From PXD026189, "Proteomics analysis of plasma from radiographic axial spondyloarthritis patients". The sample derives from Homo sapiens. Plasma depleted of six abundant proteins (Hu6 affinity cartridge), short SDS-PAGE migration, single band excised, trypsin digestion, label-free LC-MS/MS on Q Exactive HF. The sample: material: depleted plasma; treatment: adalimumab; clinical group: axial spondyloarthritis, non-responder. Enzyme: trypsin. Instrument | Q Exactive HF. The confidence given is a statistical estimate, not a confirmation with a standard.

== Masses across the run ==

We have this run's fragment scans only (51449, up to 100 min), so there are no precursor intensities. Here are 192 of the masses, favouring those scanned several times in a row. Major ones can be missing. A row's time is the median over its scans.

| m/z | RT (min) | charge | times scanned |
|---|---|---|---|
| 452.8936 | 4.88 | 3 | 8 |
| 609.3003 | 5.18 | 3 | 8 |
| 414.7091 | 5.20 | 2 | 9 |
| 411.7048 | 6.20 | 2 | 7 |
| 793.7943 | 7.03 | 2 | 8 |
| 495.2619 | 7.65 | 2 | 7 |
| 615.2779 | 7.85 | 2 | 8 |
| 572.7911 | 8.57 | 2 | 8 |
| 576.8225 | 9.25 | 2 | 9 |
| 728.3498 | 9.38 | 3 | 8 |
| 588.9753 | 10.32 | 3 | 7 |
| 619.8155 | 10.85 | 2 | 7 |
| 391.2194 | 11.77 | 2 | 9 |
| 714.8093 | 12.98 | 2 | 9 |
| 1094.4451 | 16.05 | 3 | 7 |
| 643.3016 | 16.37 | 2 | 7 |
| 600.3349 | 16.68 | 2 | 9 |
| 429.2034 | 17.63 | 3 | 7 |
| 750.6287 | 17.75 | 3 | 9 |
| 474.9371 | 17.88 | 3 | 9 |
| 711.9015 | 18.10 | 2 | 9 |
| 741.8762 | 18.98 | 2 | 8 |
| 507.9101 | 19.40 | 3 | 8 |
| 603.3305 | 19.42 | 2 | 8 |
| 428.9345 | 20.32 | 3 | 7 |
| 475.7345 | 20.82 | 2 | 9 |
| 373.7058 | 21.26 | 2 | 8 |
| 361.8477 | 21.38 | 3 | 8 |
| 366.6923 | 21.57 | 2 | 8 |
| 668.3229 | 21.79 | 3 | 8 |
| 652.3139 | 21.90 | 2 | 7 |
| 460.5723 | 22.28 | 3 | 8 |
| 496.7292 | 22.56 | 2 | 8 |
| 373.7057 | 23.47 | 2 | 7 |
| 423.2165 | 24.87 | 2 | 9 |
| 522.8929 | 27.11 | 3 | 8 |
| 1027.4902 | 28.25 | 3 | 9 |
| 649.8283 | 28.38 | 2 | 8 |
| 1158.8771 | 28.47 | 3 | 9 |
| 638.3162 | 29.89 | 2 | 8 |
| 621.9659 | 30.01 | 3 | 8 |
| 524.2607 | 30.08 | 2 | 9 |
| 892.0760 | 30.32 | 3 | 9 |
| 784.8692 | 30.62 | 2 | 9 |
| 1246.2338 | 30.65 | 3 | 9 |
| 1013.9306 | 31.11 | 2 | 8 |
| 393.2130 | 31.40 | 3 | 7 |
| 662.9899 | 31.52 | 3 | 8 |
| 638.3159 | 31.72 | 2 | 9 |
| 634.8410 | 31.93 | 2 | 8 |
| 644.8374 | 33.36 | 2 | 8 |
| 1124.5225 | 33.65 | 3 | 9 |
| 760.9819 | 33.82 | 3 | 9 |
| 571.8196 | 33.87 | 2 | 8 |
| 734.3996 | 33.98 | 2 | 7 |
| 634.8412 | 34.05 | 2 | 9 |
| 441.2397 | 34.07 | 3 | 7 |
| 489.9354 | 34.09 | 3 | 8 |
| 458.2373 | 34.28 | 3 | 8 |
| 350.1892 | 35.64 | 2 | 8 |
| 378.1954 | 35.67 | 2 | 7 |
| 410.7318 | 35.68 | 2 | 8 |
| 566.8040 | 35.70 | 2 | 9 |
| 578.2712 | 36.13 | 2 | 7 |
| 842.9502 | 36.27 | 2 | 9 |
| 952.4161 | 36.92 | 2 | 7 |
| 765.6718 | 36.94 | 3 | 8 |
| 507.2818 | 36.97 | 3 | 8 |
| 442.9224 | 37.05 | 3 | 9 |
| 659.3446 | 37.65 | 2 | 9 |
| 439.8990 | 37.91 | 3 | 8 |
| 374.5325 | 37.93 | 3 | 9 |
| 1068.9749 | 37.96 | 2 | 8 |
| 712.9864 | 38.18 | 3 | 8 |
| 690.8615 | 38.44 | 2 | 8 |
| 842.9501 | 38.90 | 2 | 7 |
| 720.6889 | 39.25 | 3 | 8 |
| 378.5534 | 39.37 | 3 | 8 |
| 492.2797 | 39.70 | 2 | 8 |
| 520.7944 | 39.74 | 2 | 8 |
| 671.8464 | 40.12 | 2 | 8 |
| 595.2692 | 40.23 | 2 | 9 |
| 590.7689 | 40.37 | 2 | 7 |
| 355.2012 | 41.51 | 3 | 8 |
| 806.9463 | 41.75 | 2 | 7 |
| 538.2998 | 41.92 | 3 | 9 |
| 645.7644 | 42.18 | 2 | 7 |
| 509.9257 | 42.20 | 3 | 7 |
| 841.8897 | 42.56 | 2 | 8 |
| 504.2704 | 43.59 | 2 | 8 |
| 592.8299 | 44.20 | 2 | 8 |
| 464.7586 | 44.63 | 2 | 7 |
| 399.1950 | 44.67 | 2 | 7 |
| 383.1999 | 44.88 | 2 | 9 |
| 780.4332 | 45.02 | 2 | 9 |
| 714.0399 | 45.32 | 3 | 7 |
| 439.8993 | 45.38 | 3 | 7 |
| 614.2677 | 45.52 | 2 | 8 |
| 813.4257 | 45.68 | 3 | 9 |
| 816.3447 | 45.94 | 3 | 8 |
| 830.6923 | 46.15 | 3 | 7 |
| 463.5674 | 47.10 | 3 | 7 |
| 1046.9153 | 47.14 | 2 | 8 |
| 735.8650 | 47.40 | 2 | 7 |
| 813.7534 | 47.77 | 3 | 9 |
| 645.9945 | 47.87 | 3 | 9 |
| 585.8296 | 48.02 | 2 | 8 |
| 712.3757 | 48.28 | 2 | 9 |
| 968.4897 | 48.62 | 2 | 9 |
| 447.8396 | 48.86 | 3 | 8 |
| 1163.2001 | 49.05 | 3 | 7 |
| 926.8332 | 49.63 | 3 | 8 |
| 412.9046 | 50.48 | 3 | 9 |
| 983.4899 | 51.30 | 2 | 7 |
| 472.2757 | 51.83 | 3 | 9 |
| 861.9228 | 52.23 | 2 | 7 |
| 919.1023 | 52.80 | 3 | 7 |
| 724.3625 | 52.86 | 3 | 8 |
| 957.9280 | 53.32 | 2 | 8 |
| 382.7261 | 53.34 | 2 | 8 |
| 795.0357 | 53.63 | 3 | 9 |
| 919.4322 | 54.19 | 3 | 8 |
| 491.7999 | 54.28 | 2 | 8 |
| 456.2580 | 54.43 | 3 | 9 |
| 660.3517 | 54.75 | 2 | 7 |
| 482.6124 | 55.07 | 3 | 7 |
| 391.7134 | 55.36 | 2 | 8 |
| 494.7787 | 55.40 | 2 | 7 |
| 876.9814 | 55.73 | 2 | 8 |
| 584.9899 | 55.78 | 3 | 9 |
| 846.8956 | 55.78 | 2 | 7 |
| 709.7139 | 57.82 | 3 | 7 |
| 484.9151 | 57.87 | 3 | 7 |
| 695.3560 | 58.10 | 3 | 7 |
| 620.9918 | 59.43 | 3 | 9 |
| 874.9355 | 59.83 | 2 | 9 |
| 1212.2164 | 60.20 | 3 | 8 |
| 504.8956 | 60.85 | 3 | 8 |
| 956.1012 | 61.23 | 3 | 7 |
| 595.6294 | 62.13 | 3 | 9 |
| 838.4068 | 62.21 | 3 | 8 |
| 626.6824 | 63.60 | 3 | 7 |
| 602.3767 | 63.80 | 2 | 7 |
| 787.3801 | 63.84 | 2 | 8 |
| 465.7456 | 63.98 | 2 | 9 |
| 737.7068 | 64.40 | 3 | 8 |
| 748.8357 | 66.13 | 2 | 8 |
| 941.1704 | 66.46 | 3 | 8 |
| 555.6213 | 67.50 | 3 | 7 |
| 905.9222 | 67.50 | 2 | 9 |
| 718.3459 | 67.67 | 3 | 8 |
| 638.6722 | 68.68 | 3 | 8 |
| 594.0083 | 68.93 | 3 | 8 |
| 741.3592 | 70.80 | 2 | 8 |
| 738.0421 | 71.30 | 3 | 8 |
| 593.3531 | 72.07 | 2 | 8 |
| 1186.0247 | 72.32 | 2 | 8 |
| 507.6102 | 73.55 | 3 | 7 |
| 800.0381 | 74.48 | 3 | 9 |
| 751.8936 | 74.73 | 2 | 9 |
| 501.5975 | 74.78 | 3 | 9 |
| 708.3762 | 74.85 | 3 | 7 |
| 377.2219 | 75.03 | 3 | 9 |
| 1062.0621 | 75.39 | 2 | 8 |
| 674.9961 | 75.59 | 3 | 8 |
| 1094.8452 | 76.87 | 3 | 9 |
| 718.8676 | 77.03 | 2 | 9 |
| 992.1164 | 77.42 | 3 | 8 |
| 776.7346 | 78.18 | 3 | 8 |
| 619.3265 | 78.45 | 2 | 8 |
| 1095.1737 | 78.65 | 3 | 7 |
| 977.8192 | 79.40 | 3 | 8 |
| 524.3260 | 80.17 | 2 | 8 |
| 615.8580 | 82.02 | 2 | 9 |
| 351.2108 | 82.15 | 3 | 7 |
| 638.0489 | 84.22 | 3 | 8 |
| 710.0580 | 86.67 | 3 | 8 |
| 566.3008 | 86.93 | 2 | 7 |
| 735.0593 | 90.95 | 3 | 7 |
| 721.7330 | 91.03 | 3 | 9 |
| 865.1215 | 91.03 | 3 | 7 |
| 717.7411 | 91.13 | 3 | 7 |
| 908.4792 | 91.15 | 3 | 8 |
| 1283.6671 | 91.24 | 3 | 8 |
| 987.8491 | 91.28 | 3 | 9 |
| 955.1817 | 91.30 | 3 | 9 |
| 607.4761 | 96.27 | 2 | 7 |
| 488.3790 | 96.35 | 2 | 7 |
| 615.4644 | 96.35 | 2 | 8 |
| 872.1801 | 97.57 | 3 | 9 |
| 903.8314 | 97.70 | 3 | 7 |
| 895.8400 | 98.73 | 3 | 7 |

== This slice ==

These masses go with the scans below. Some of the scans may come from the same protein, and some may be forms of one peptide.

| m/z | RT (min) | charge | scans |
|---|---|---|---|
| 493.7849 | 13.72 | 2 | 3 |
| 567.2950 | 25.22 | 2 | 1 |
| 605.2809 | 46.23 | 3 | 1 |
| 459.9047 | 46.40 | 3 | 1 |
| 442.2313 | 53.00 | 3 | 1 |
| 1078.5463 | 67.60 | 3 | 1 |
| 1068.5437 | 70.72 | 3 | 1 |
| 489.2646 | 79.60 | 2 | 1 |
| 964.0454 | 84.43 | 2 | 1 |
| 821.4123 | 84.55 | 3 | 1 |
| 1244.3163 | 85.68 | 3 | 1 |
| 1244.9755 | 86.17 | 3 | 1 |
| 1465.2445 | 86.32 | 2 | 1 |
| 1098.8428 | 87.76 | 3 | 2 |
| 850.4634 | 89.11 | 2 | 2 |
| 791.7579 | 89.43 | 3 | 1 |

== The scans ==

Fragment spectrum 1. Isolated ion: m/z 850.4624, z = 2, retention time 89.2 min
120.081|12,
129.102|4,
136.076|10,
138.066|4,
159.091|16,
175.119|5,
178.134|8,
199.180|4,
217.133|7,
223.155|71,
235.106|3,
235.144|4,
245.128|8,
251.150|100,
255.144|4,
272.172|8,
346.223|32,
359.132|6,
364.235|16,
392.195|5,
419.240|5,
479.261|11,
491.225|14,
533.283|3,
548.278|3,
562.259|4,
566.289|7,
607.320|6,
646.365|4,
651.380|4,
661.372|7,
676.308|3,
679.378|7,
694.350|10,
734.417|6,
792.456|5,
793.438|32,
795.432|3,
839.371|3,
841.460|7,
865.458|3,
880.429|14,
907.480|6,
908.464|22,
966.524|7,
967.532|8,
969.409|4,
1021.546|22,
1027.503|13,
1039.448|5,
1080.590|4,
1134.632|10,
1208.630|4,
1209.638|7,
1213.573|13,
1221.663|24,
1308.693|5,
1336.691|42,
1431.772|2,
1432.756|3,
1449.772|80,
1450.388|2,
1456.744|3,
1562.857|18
Peptide matches:
#1 HLIDSLIDFLNFPR 99%
Source protein: Apolipoprotein B-100 (APOB, P04114)
Peaks accounted for:
  175.119 y1
  272.172 y2
  419.240 y3
  533.283 y4
  646.365 y5
  793.438 y6
  908.464 y7
  1021.546 y8
  1134.632 y9
  1221.663 y10
  1336.691 y11
  1449.772 y12
  1562.857 y13
  251.150 b2
  364.235 b3
  479.261 b4
  566.289 b5
  679.378 b6
  792.456 b7
  907.480 b8
  255.144 y2-NH3
  1431.772 y12-H2O
  1432.756 y12-NH3
  346.223 b3-H2O
  548.278 b5-H2O
  661.372 b6-H2O
  223.155 a2
  651.380 a6
  841.460 precursor-H2O²⁺
  217.133 internal-FP-CO
  245.128 internal-FP
  120.081 imm. F

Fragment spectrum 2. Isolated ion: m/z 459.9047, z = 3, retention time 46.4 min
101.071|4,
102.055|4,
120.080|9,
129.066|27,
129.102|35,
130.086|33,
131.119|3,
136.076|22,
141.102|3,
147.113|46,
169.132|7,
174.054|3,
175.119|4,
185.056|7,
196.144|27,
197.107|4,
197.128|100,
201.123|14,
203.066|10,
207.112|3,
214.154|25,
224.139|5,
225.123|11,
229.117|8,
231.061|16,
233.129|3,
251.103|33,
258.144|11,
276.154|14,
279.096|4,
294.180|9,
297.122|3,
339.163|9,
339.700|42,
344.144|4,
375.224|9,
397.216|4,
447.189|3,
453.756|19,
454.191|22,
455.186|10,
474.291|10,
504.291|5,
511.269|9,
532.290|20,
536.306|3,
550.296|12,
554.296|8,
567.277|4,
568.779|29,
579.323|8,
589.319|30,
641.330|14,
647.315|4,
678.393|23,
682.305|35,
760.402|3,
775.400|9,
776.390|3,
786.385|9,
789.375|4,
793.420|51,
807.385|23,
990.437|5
Peptide matches:
#1 QIDDIDVRFQ(+0.98)K 99%
Source protein: Apolipoprotein B-100 (APOB, P04114)
Peaks accounted for:
  147.113 y1
  276.154 y2
  579.323 y4
  678.393 y5
  339.700 y5²⁺
  793.420 y6
  397.216 y6²⁺
  453.756 y7²⁺
  511.269 y8²⁺
  568.779 y9²⁺
  129.102 y1-H2O
  130.086 y1-NH3
  258.144 y2-H2O
  776.390 y6-NH3
  224.139 b2-H2O
  225.123 b2-NH3
  339.163 b3-H2O
  454.191 b4-H2O
  567.277 b5-H2O
  682.305 b6-H2O
  101.071 a1
  214.154 a2
  201.123 internal-ID-CO
  203.066 internal-DD-CO
  229.117 internal-ID
  231.061 internal-DD
  344.144 internal-IDD
  532.290 internal-VRFQ(+0.98)
  120.080 imm. F

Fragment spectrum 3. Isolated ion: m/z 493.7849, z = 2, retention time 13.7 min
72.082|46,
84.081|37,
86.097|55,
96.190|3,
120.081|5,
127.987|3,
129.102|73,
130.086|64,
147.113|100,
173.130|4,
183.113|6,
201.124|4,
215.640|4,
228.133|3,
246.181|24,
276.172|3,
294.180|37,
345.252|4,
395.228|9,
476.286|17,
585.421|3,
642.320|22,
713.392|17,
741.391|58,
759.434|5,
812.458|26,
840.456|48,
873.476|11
Peptide matches:
#1 LNEREVVK 98%
Source protein: Heparin cofactor 2 (SERPIND1, P05546)
Peaks accounted for:
  147.113 y1
  246.181 y2
  345.252 y3
  759.434 y6
  873.476 y7
  228.133 b2
  642.320 b5
  741.391 b6
  840.456 b7
  129.102 y1-H2O
  130.086 y1-NH3
  713.392 a6
  812.458 a7
  72.082 imm. V
  84.081 imm. K-NH3
  86.097 imm. L/I

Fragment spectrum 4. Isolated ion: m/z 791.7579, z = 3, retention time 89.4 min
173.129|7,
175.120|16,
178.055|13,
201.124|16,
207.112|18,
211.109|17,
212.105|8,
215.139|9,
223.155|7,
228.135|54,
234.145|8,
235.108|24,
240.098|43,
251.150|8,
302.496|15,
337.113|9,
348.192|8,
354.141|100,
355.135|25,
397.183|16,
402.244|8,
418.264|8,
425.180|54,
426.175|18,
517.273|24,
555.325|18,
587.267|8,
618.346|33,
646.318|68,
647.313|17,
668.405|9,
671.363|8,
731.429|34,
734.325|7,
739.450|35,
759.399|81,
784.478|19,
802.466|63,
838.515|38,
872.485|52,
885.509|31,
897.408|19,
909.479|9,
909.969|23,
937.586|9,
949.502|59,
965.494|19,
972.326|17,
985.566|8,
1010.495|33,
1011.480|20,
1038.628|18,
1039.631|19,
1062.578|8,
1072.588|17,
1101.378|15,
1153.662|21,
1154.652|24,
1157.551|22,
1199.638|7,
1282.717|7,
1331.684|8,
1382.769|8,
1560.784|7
Peptide matches: unassigned

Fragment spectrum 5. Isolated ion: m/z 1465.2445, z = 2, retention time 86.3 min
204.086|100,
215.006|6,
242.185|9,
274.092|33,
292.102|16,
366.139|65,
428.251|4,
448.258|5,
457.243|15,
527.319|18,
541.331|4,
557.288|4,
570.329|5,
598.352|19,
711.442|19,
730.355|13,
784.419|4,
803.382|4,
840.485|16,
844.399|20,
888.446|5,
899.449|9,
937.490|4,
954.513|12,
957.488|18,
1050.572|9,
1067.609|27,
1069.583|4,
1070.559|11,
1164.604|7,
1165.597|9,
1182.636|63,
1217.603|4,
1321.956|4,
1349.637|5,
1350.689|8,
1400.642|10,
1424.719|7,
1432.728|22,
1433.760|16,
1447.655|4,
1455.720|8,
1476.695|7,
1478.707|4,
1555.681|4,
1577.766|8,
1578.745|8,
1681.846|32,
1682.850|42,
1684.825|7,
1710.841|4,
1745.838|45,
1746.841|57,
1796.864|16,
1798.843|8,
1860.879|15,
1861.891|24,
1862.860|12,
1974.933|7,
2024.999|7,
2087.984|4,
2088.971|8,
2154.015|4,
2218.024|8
Peptide matches:
#1 GLIKDALENIDPATQMM(+15.99)ILNC(+57.02)IYFK as its M+2 isotope 95%
Source protein: Heparin cofactor 2 (SERPIND1, P05546)
Peaks accounted for:
  457.243 y3
  570.329 y4
  730.355 y5
  844.399 y6
  957.488 y7
  1070.559 y8
  1217.603 y9
  1476.695 y11
  1577.766 y12
  1745.838 y14
  1860.879 y15
  2087.984 y17
  527.319 b5
  598.352 b6
  711.442 b7
  840.485 b8
  954.513 b9
  1067.609 b10
  1182.636 b11
  1710.841 b16
  1681.846 y14-CH4SO
  1796.864 y15-CH4SO
  937.490 b9-NH3
  1050.572 b10-NH3
  1164.604 b11-H2O
  1165.597 b11-NH3
  1433.760 b14-H2O
  1455.720 precursor-NH3²⁺
  242.185 internal-IK
  428.251 internal-IKDA
  1682.850 y14-CH4SO 13C
  1746.841 y14 13C
  1861.891 y15 13C
  2088.971 y17 13C

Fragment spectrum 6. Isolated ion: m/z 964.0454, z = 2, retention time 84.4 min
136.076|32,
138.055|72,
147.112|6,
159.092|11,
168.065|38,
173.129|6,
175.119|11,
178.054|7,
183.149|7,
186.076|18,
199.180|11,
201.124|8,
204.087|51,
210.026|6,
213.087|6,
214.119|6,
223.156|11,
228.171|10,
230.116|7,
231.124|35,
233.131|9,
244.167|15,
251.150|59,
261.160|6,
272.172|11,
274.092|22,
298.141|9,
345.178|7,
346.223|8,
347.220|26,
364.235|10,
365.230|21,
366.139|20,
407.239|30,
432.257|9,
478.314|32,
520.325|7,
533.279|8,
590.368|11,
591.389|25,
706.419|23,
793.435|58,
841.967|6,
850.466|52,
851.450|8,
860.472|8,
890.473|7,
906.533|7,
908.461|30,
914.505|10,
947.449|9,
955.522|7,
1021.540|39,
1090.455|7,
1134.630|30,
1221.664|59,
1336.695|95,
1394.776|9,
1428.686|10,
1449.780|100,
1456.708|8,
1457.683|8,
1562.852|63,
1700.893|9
Compared with scan 1, this peptide measures about 227.17 Da heavier. The peaks in common include that scan's y4, y6, y7, y8, y10, y11, y12 and y13. Shifted by that mass: scan 1's b2 to 478.314 (b4 here), b3 to 591.389 (b5 here), b4 to 706.419 (b6 here), b6 to 906.533 (b8 here), b8 to 1134.630 (b10 here).
Peptide matches:
#1 VKHLIDSLIDFLNFPR 99%
Source protein: Apolipoprotein B-100 (APOB, P04114)
Peaks accounted for:
  175.119 y1
  272.172 y2
  533.279 y4
  793.435 y6
  908.461 y7
  1021.540 y8
  1221.664 y10
  1336.695 y11
  1449.780 y12
  1562.852 y13
  850.466 y14²⁺
  914.505 y15²⁺
  228.171 b2
  365.230 b3
  478.314 b4
  591.389 b5
  706.419 b6
  906.533 b8
  1134.630 b10
  347.220 b3-H2O
  955.522 precursor-NH3²⁺
  173.129 internal-SL-CO
  201.124 internal-SL
  223.156 internal-HL-CO
  251.150 internal-HL
  261.160 internal-FL
  364.235 internal-HLI

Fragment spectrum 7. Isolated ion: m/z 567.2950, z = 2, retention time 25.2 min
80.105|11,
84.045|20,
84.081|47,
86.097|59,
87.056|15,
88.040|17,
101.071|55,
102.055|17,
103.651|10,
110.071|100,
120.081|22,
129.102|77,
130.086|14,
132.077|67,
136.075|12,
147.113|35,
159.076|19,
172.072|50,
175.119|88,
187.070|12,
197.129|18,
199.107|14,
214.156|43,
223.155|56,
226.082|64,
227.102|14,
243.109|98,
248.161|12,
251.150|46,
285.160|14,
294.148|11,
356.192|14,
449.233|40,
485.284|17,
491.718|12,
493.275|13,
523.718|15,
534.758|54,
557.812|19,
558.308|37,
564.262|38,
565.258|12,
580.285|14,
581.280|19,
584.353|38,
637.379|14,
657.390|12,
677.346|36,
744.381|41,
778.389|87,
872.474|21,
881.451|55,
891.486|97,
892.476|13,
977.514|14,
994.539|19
Peptide matches:
#1 NQLTLDSNTK 99%
Source protein: Apolipoprotein B-100 (APOB, P04114)
Peaks accounted for:
  147.113 y1
  248.161 y2
  449.233 y4
  564.262 y5
  677.346 y6
  778.389 y7
  891.486 y8
  243.109 b2
  356.192 b3
  129.102 y1-H2O
  130.086 y1-NH3
  226.082 b2-NH3
  87.056 a1
  84.045 imm. Q-NH3
  84.081 imm. K-NH3
  86.097 imm. L/I
  88.040 imm. D
  101.071 imm. Q

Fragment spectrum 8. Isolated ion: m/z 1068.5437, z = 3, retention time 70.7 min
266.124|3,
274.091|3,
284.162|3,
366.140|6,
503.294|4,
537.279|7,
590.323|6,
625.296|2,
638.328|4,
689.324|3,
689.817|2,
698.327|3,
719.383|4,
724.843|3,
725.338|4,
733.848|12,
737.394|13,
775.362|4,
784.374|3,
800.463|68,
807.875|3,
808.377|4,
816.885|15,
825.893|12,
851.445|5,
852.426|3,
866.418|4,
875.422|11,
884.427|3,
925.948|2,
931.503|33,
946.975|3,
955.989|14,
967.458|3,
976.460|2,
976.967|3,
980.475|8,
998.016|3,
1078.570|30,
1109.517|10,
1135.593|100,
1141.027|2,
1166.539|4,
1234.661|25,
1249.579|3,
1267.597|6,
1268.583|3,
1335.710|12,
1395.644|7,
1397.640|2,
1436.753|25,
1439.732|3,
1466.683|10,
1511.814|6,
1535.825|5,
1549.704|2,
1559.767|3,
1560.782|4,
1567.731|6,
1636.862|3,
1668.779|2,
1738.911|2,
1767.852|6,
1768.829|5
Peptide matches:
#1 HQGTITVNEEGTQATTVTTVGFMPLSTQVR 99%
Source protein: Heparin cofactor 2 (SERPIND1, P05546)
Peaks accounted for:
  503.294 y4
  590.323 y5
  800.463 y7
  931.503 y8
  1078.570 y9
  1135.593 y10
  1234.661 y11
  1335.710 y12
  1436.753 y13
  1535.825 y14
  1636.862 y15
  266.124 b2
  537.279 b5
  638.328 b6
  737.394 b7
  851.445 b8
  980.475 b9
  1109.517 b10
  1166.539 b11
  1267.597 b12
  1395.644 b13
  698.327 b13²⁺
  1466.683 b14
  733.848 b14²⁺
  1567.731 b15
  784.374 b15²⁺
  1668.779 b16
  1767.852 b17
  884.427 b17²⁺
  719.383 b7-H2O
  1249.579 b12-H2O
  625.296 b12-H2O²⁺
  689.324 b13-H2O²⁺
  689.817 b13-NH3²⁺
  724.843 b14-H2O²⁺
  725.338 b14-NH3²⁺
  775.362 b15-H2O²⁺
  825.893 b16-H2O²⁺
  875.422 b17-H2O²⁺
  925.948 b18-H2O²⁺
  976.967 b19-NH3²⁺

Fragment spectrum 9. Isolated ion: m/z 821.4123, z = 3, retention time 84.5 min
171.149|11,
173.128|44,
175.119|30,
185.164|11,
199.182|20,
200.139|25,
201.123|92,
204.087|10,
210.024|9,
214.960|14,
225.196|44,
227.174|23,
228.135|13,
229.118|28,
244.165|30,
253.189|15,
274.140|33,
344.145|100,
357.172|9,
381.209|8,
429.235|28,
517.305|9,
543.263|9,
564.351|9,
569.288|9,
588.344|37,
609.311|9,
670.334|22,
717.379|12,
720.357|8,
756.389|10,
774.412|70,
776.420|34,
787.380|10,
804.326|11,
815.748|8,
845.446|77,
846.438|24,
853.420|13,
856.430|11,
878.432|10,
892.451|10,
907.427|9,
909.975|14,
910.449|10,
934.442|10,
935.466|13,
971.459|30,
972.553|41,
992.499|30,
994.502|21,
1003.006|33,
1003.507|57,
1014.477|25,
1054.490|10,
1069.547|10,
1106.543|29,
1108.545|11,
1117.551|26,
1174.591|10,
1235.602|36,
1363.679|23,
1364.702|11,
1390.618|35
Peptide matches:
#1 IDDIWN(+0.98)LEVKENFAGEATLQR 75%
#2 IDDIWNLEVKENFAGEATLQR as its M+1 isotope 10%
Either deamidation, or the instrument picked a heavier isotope.
Source protein: Apolipoprotein B-100 (APOB, P04114)
Fragments explained for the leading candidate:
  175.119 y1
  517.305 y4
  588.344 y5
  717.379 y6
  774.412 y7
  845.446 y8
  992.499 y9
  1106.543 y10
  1235.602 y11
  1363.679 y12
  910.449 y16²⁺
  1003.507 y17²⁺
  1117.551 y19²⁺
  229.118 b2
  344.145 b3
  756.389 y7-H2O
  609.311 y11-H2O²⁺
  994.502 y17-H2O²⁺
  1108.545 y19-H2O²⁺
  853.420 b7-H2O
  670.334 b11-NH3²⁺
  201.123 a2
  815.748 precursor-NH3³⁺

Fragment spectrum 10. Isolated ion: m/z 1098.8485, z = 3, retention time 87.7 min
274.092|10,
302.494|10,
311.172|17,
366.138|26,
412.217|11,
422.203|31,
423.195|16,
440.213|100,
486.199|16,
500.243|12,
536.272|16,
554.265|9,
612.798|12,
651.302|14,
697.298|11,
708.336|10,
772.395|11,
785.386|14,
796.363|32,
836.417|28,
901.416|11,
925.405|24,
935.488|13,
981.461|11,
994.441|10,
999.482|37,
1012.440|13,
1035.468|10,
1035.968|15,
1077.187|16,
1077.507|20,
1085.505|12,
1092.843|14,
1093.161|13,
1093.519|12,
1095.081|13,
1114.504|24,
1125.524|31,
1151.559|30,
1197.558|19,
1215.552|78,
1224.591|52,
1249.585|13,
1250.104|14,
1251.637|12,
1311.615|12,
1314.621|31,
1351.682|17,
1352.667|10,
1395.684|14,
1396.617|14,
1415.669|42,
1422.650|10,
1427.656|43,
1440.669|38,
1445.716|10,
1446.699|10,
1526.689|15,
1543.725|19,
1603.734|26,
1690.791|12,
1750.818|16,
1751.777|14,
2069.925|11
Peptide matches: unidentified

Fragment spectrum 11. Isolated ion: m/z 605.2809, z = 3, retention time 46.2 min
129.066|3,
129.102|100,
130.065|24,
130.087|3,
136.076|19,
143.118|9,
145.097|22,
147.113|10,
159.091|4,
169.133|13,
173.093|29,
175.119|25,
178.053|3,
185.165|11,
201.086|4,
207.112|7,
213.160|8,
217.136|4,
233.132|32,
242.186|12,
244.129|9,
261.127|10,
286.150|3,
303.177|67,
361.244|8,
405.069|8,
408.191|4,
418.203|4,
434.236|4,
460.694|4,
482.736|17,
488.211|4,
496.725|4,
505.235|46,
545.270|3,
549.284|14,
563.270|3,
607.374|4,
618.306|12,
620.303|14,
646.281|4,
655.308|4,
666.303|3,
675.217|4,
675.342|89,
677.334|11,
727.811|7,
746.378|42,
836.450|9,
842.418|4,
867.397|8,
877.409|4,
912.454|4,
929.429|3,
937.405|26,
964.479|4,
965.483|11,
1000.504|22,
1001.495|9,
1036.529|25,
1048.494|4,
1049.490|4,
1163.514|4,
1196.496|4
Peptide matches:
#1 M(+15.99)LFDKN(+0.98)GNMAGISDQR 85%
#2 M(+15.99)LFDKNGN(+0.98)MAGISDQR 15%
Too few site-determining ions to place the modification firmly.
Source protein: Heparin cofactor 2 (SERPIND1, P05546)
Fragments explained for the leading candidate:
  175.119 y1
  303.177 y2
  418.203 y3
  505.235 y4
  675.342 y6
  746.378 y7
  877.409 y8
  1048.494 y10
  1163.514 y11
  261.127 b2
  408.191 b3
  937.405 b8
  1196.496 b11
  286.150 y2-NH3
  488.211 y4-NH3
  460.694 b8-NH3²⁺
  233.132 a2
  129.066 internal-AG
  244.129 internal-DK
  1049.490 y10 13C

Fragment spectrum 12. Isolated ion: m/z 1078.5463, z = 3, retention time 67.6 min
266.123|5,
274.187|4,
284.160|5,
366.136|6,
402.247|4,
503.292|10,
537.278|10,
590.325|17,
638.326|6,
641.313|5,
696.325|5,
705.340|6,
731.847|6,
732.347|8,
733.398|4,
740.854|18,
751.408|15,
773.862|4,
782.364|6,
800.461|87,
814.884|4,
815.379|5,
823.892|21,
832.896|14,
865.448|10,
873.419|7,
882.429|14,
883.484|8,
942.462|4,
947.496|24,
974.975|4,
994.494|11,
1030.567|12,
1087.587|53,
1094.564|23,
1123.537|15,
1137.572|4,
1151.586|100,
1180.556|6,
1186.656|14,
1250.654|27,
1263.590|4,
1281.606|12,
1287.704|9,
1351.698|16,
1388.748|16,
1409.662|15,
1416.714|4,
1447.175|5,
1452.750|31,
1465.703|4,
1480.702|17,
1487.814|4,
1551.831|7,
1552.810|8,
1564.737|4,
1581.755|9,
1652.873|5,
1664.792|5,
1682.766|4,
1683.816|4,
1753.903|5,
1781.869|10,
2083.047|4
Peptide matches: no peptide assigned

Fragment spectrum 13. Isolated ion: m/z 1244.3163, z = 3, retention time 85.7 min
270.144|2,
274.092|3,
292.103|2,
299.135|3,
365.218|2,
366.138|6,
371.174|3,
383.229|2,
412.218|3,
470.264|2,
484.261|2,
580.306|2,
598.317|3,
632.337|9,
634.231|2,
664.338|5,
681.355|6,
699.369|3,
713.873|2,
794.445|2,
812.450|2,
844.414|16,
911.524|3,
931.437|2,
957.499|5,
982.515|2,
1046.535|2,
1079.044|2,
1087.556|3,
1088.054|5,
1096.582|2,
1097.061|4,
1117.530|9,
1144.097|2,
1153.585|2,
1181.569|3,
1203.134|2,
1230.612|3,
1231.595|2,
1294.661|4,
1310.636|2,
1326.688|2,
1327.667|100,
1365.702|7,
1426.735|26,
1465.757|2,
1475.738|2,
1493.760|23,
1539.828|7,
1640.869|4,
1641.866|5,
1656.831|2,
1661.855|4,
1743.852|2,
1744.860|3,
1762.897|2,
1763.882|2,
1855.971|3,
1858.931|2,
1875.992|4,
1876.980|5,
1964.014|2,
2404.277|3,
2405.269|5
Peptide matches:
#1 STTDNDIALLHLAQPATLSQTIVPIC(+57.02)LPDSGLAER 99%
Source protein: Vitamin K-dependent protein C (PROC, P04070)
Peaks accounted for:
  632.337 y6
  844.414 y8
  957.499 y9
  1117.530 y10
  1230.612 y11
  1327.667 y12
  664.338 y12²⁺
  1426.735 y13
  713.873 y13²⁺
  1539.828 y14
  1640.869 y15
  1855.971 y17
  634.231 b6
  931.437 b9
  1181.569 b11
  1294.661 b12
  1365.702 b13
  1493.760 b14
  1661.855 b16
  1762.897 b17
  1875.992 b18
  2404.277 b23
  1310.636 y12-NH3
  1475.738 b14-H2O
  1087.556 b21-H2O²⁺
  1088.054 b21-NH3²⁺
  1144.097 b22-H2O²⁺
  1153.585 a11
  1465.757 a14
  270.144 internal-PAT
  371.174 internal-PIC(+57.02)
  383.229 internal-PATL
  470.264 internal-PATLS
  484.261 internal-PIC(+57.02)L
  598.317 internal-PATLSQ
  1641.866 y15 13C
  1876.980 b18 13C
  2405.269 b23 13C

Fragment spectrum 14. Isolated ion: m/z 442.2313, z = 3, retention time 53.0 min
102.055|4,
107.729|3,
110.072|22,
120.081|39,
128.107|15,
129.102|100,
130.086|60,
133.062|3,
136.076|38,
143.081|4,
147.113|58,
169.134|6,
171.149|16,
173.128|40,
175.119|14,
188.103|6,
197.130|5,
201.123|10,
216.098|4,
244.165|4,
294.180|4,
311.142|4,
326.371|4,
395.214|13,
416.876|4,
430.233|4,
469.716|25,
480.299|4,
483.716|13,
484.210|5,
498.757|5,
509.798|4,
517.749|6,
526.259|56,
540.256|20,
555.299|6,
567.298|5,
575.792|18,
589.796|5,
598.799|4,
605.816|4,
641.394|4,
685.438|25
Peptide matches:
#1 NTLELSNGVIVK with a calcium ion in place of two protons (+37.947 Da) (unlocalised) 30%
Source protein: Apolipoprotein B-100 (APOB, P04114), if the peptide is right
Peaks accounted for:
  147.113 y1
  498.757 y9²⁺
  555.299 y10²⁺
  605.816 y11²⁺
  216.098 b2
  129.102 y1-H2O
  130.086 y1-NH3
  188.103 a2

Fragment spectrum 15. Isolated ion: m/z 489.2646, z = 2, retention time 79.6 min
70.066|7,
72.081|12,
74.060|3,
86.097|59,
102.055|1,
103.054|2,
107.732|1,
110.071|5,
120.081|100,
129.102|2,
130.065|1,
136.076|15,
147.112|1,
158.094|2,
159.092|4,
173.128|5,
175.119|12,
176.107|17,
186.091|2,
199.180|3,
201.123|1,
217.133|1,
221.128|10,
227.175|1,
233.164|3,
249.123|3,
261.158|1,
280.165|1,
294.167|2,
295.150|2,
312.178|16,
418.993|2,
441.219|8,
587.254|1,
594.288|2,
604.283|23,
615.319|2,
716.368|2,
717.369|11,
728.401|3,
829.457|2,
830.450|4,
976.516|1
Peptide matches:
#1 FLIYEHR 99%
Source protein: Heparin cofactor 2 (SERPIND1, P05546)
Peaks accounted for:
  175.119 y1
  312.178 y2
  441.219 y3
  604.283 y4
  717.369 y5
  830.450 y6
  261.158 b2
  158.094 y1-NH3
  294.167 y2-H2O
  295.150 y2-NH3
  587.254 y4-NH3
  233.164 a2
  199.180 internal-LI-CO
  227.175 internal-LI
  86.097 imm. L/I
  102.055 imm. E
  110.071 imm. H
  120.081 imm. F
  136.076 imm. Y

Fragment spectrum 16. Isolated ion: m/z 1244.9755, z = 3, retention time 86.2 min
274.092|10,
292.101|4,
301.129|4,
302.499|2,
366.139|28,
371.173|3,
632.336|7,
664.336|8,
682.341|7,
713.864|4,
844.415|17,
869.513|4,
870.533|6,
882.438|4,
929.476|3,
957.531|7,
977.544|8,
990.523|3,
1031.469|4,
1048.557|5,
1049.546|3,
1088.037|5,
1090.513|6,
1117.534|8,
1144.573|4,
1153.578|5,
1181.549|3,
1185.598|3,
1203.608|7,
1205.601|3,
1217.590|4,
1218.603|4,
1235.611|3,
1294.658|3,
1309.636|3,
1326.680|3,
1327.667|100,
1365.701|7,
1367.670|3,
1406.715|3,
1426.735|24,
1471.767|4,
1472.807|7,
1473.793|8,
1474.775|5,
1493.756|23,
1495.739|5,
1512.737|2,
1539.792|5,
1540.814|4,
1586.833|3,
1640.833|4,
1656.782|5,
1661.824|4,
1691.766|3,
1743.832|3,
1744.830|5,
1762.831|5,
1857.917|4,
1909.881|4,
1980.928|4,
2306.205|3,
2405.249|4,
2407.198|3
Peptide matches:
#1 STTDNDIALLHLAQPATLSQ(+0.98)TIVPIC(+57.02)LPDSGLAER as its M+1 isotope 90%
Source protein: Vitamin K-dependent protein C (PROC, P04070)
Peaks accounted for:
  632.336 y6
  844.415 y8
  1117.534 y10
  1327.667 y12
  664.336 y12²⁺
  1426.735 y13
  713.864 y13²⁺
  1294.658 b12
  1365.701 b13
  1493.756 b14
  1661.824 b16
  2306.205 b22
  2405.249 b23
  929.476 b18-H2O²⁺
  1088.037 b21-H2O²⁺
  371.173 internal-PIC(+57.02)

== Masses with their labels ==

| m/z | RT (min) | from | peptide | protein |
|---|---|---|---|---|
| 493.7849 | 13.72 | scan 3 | LNEREVVK | SERPIND1 |
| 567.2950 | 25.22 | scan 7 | NQLTLDSNTK | APOB |
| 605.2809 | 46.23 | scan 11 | M(+15.99)LFDKN(+0.98)GNMAGISDQR (site uncertain) | SERPIND1 |
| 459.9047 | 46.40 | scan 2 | QIDDIDVRFQ(+0.98)K | APOB |
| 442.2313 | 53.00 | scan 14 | NTLELSNGVIVK plus a calcium ion in place of two protons (+37.947 Da), site not determined (only a guess) | APOB, if the peptide is right |
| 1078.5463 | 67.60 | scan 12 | no label | - |
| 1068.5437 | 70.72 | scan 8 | HQGTITVNEEGTQATTVTTVGFMPLSTQVR | SERPIND1 |
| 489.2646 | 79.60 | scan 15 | FLIYEHR | SERPIND1 |
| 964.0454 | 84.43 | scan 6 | VKHLIDSLIDFLNFPR | APOB |
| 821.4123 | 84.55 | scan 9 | IDDIWN(+0.98)LEVKENFAGEATLQR (uncertain) | APOB |
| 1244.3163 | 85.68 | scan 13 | STTDNDIALLHLAQPATLSQTIVPIC(+57.02)LPDSGLAER | PROC |
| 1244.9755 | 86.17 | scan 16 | STTDNDIALLHLAQPATLSQ(+0.98)TIVPIC(+57.02)LPDSGLAER as its M+1 isotope | PROC |
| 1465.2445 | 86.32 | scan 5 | GLIKDALENIDPATQMM(+15.99)ILNC(+57.02)IYFK as its M+2 isotope | SERPIND1 |
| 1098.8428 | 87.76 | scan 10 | no label | - |
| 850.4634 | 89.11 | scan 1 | HLIDSLIDFLNFPR | APOB |
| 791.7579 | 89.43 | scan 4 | no label | - |

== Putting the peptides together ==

- Scans 1, 2, 6, 7 and 9: 5 peptides of Apolipoprotein B-100 (APOB, P04114). These scans cover residues 2879-2888, 3538-3558, 4122-4132 and 4186-4201 of its 4563 residues. Scan 14 may belong here too.
- Scans 3, 5, 8, 11 and 15: 5 peptides of Heparin cofactor 2 (SERPIND1, P05546). These scans cover residues 272-296, 315-322, 416-431, 439-468 and 477-483 of its 499 residues.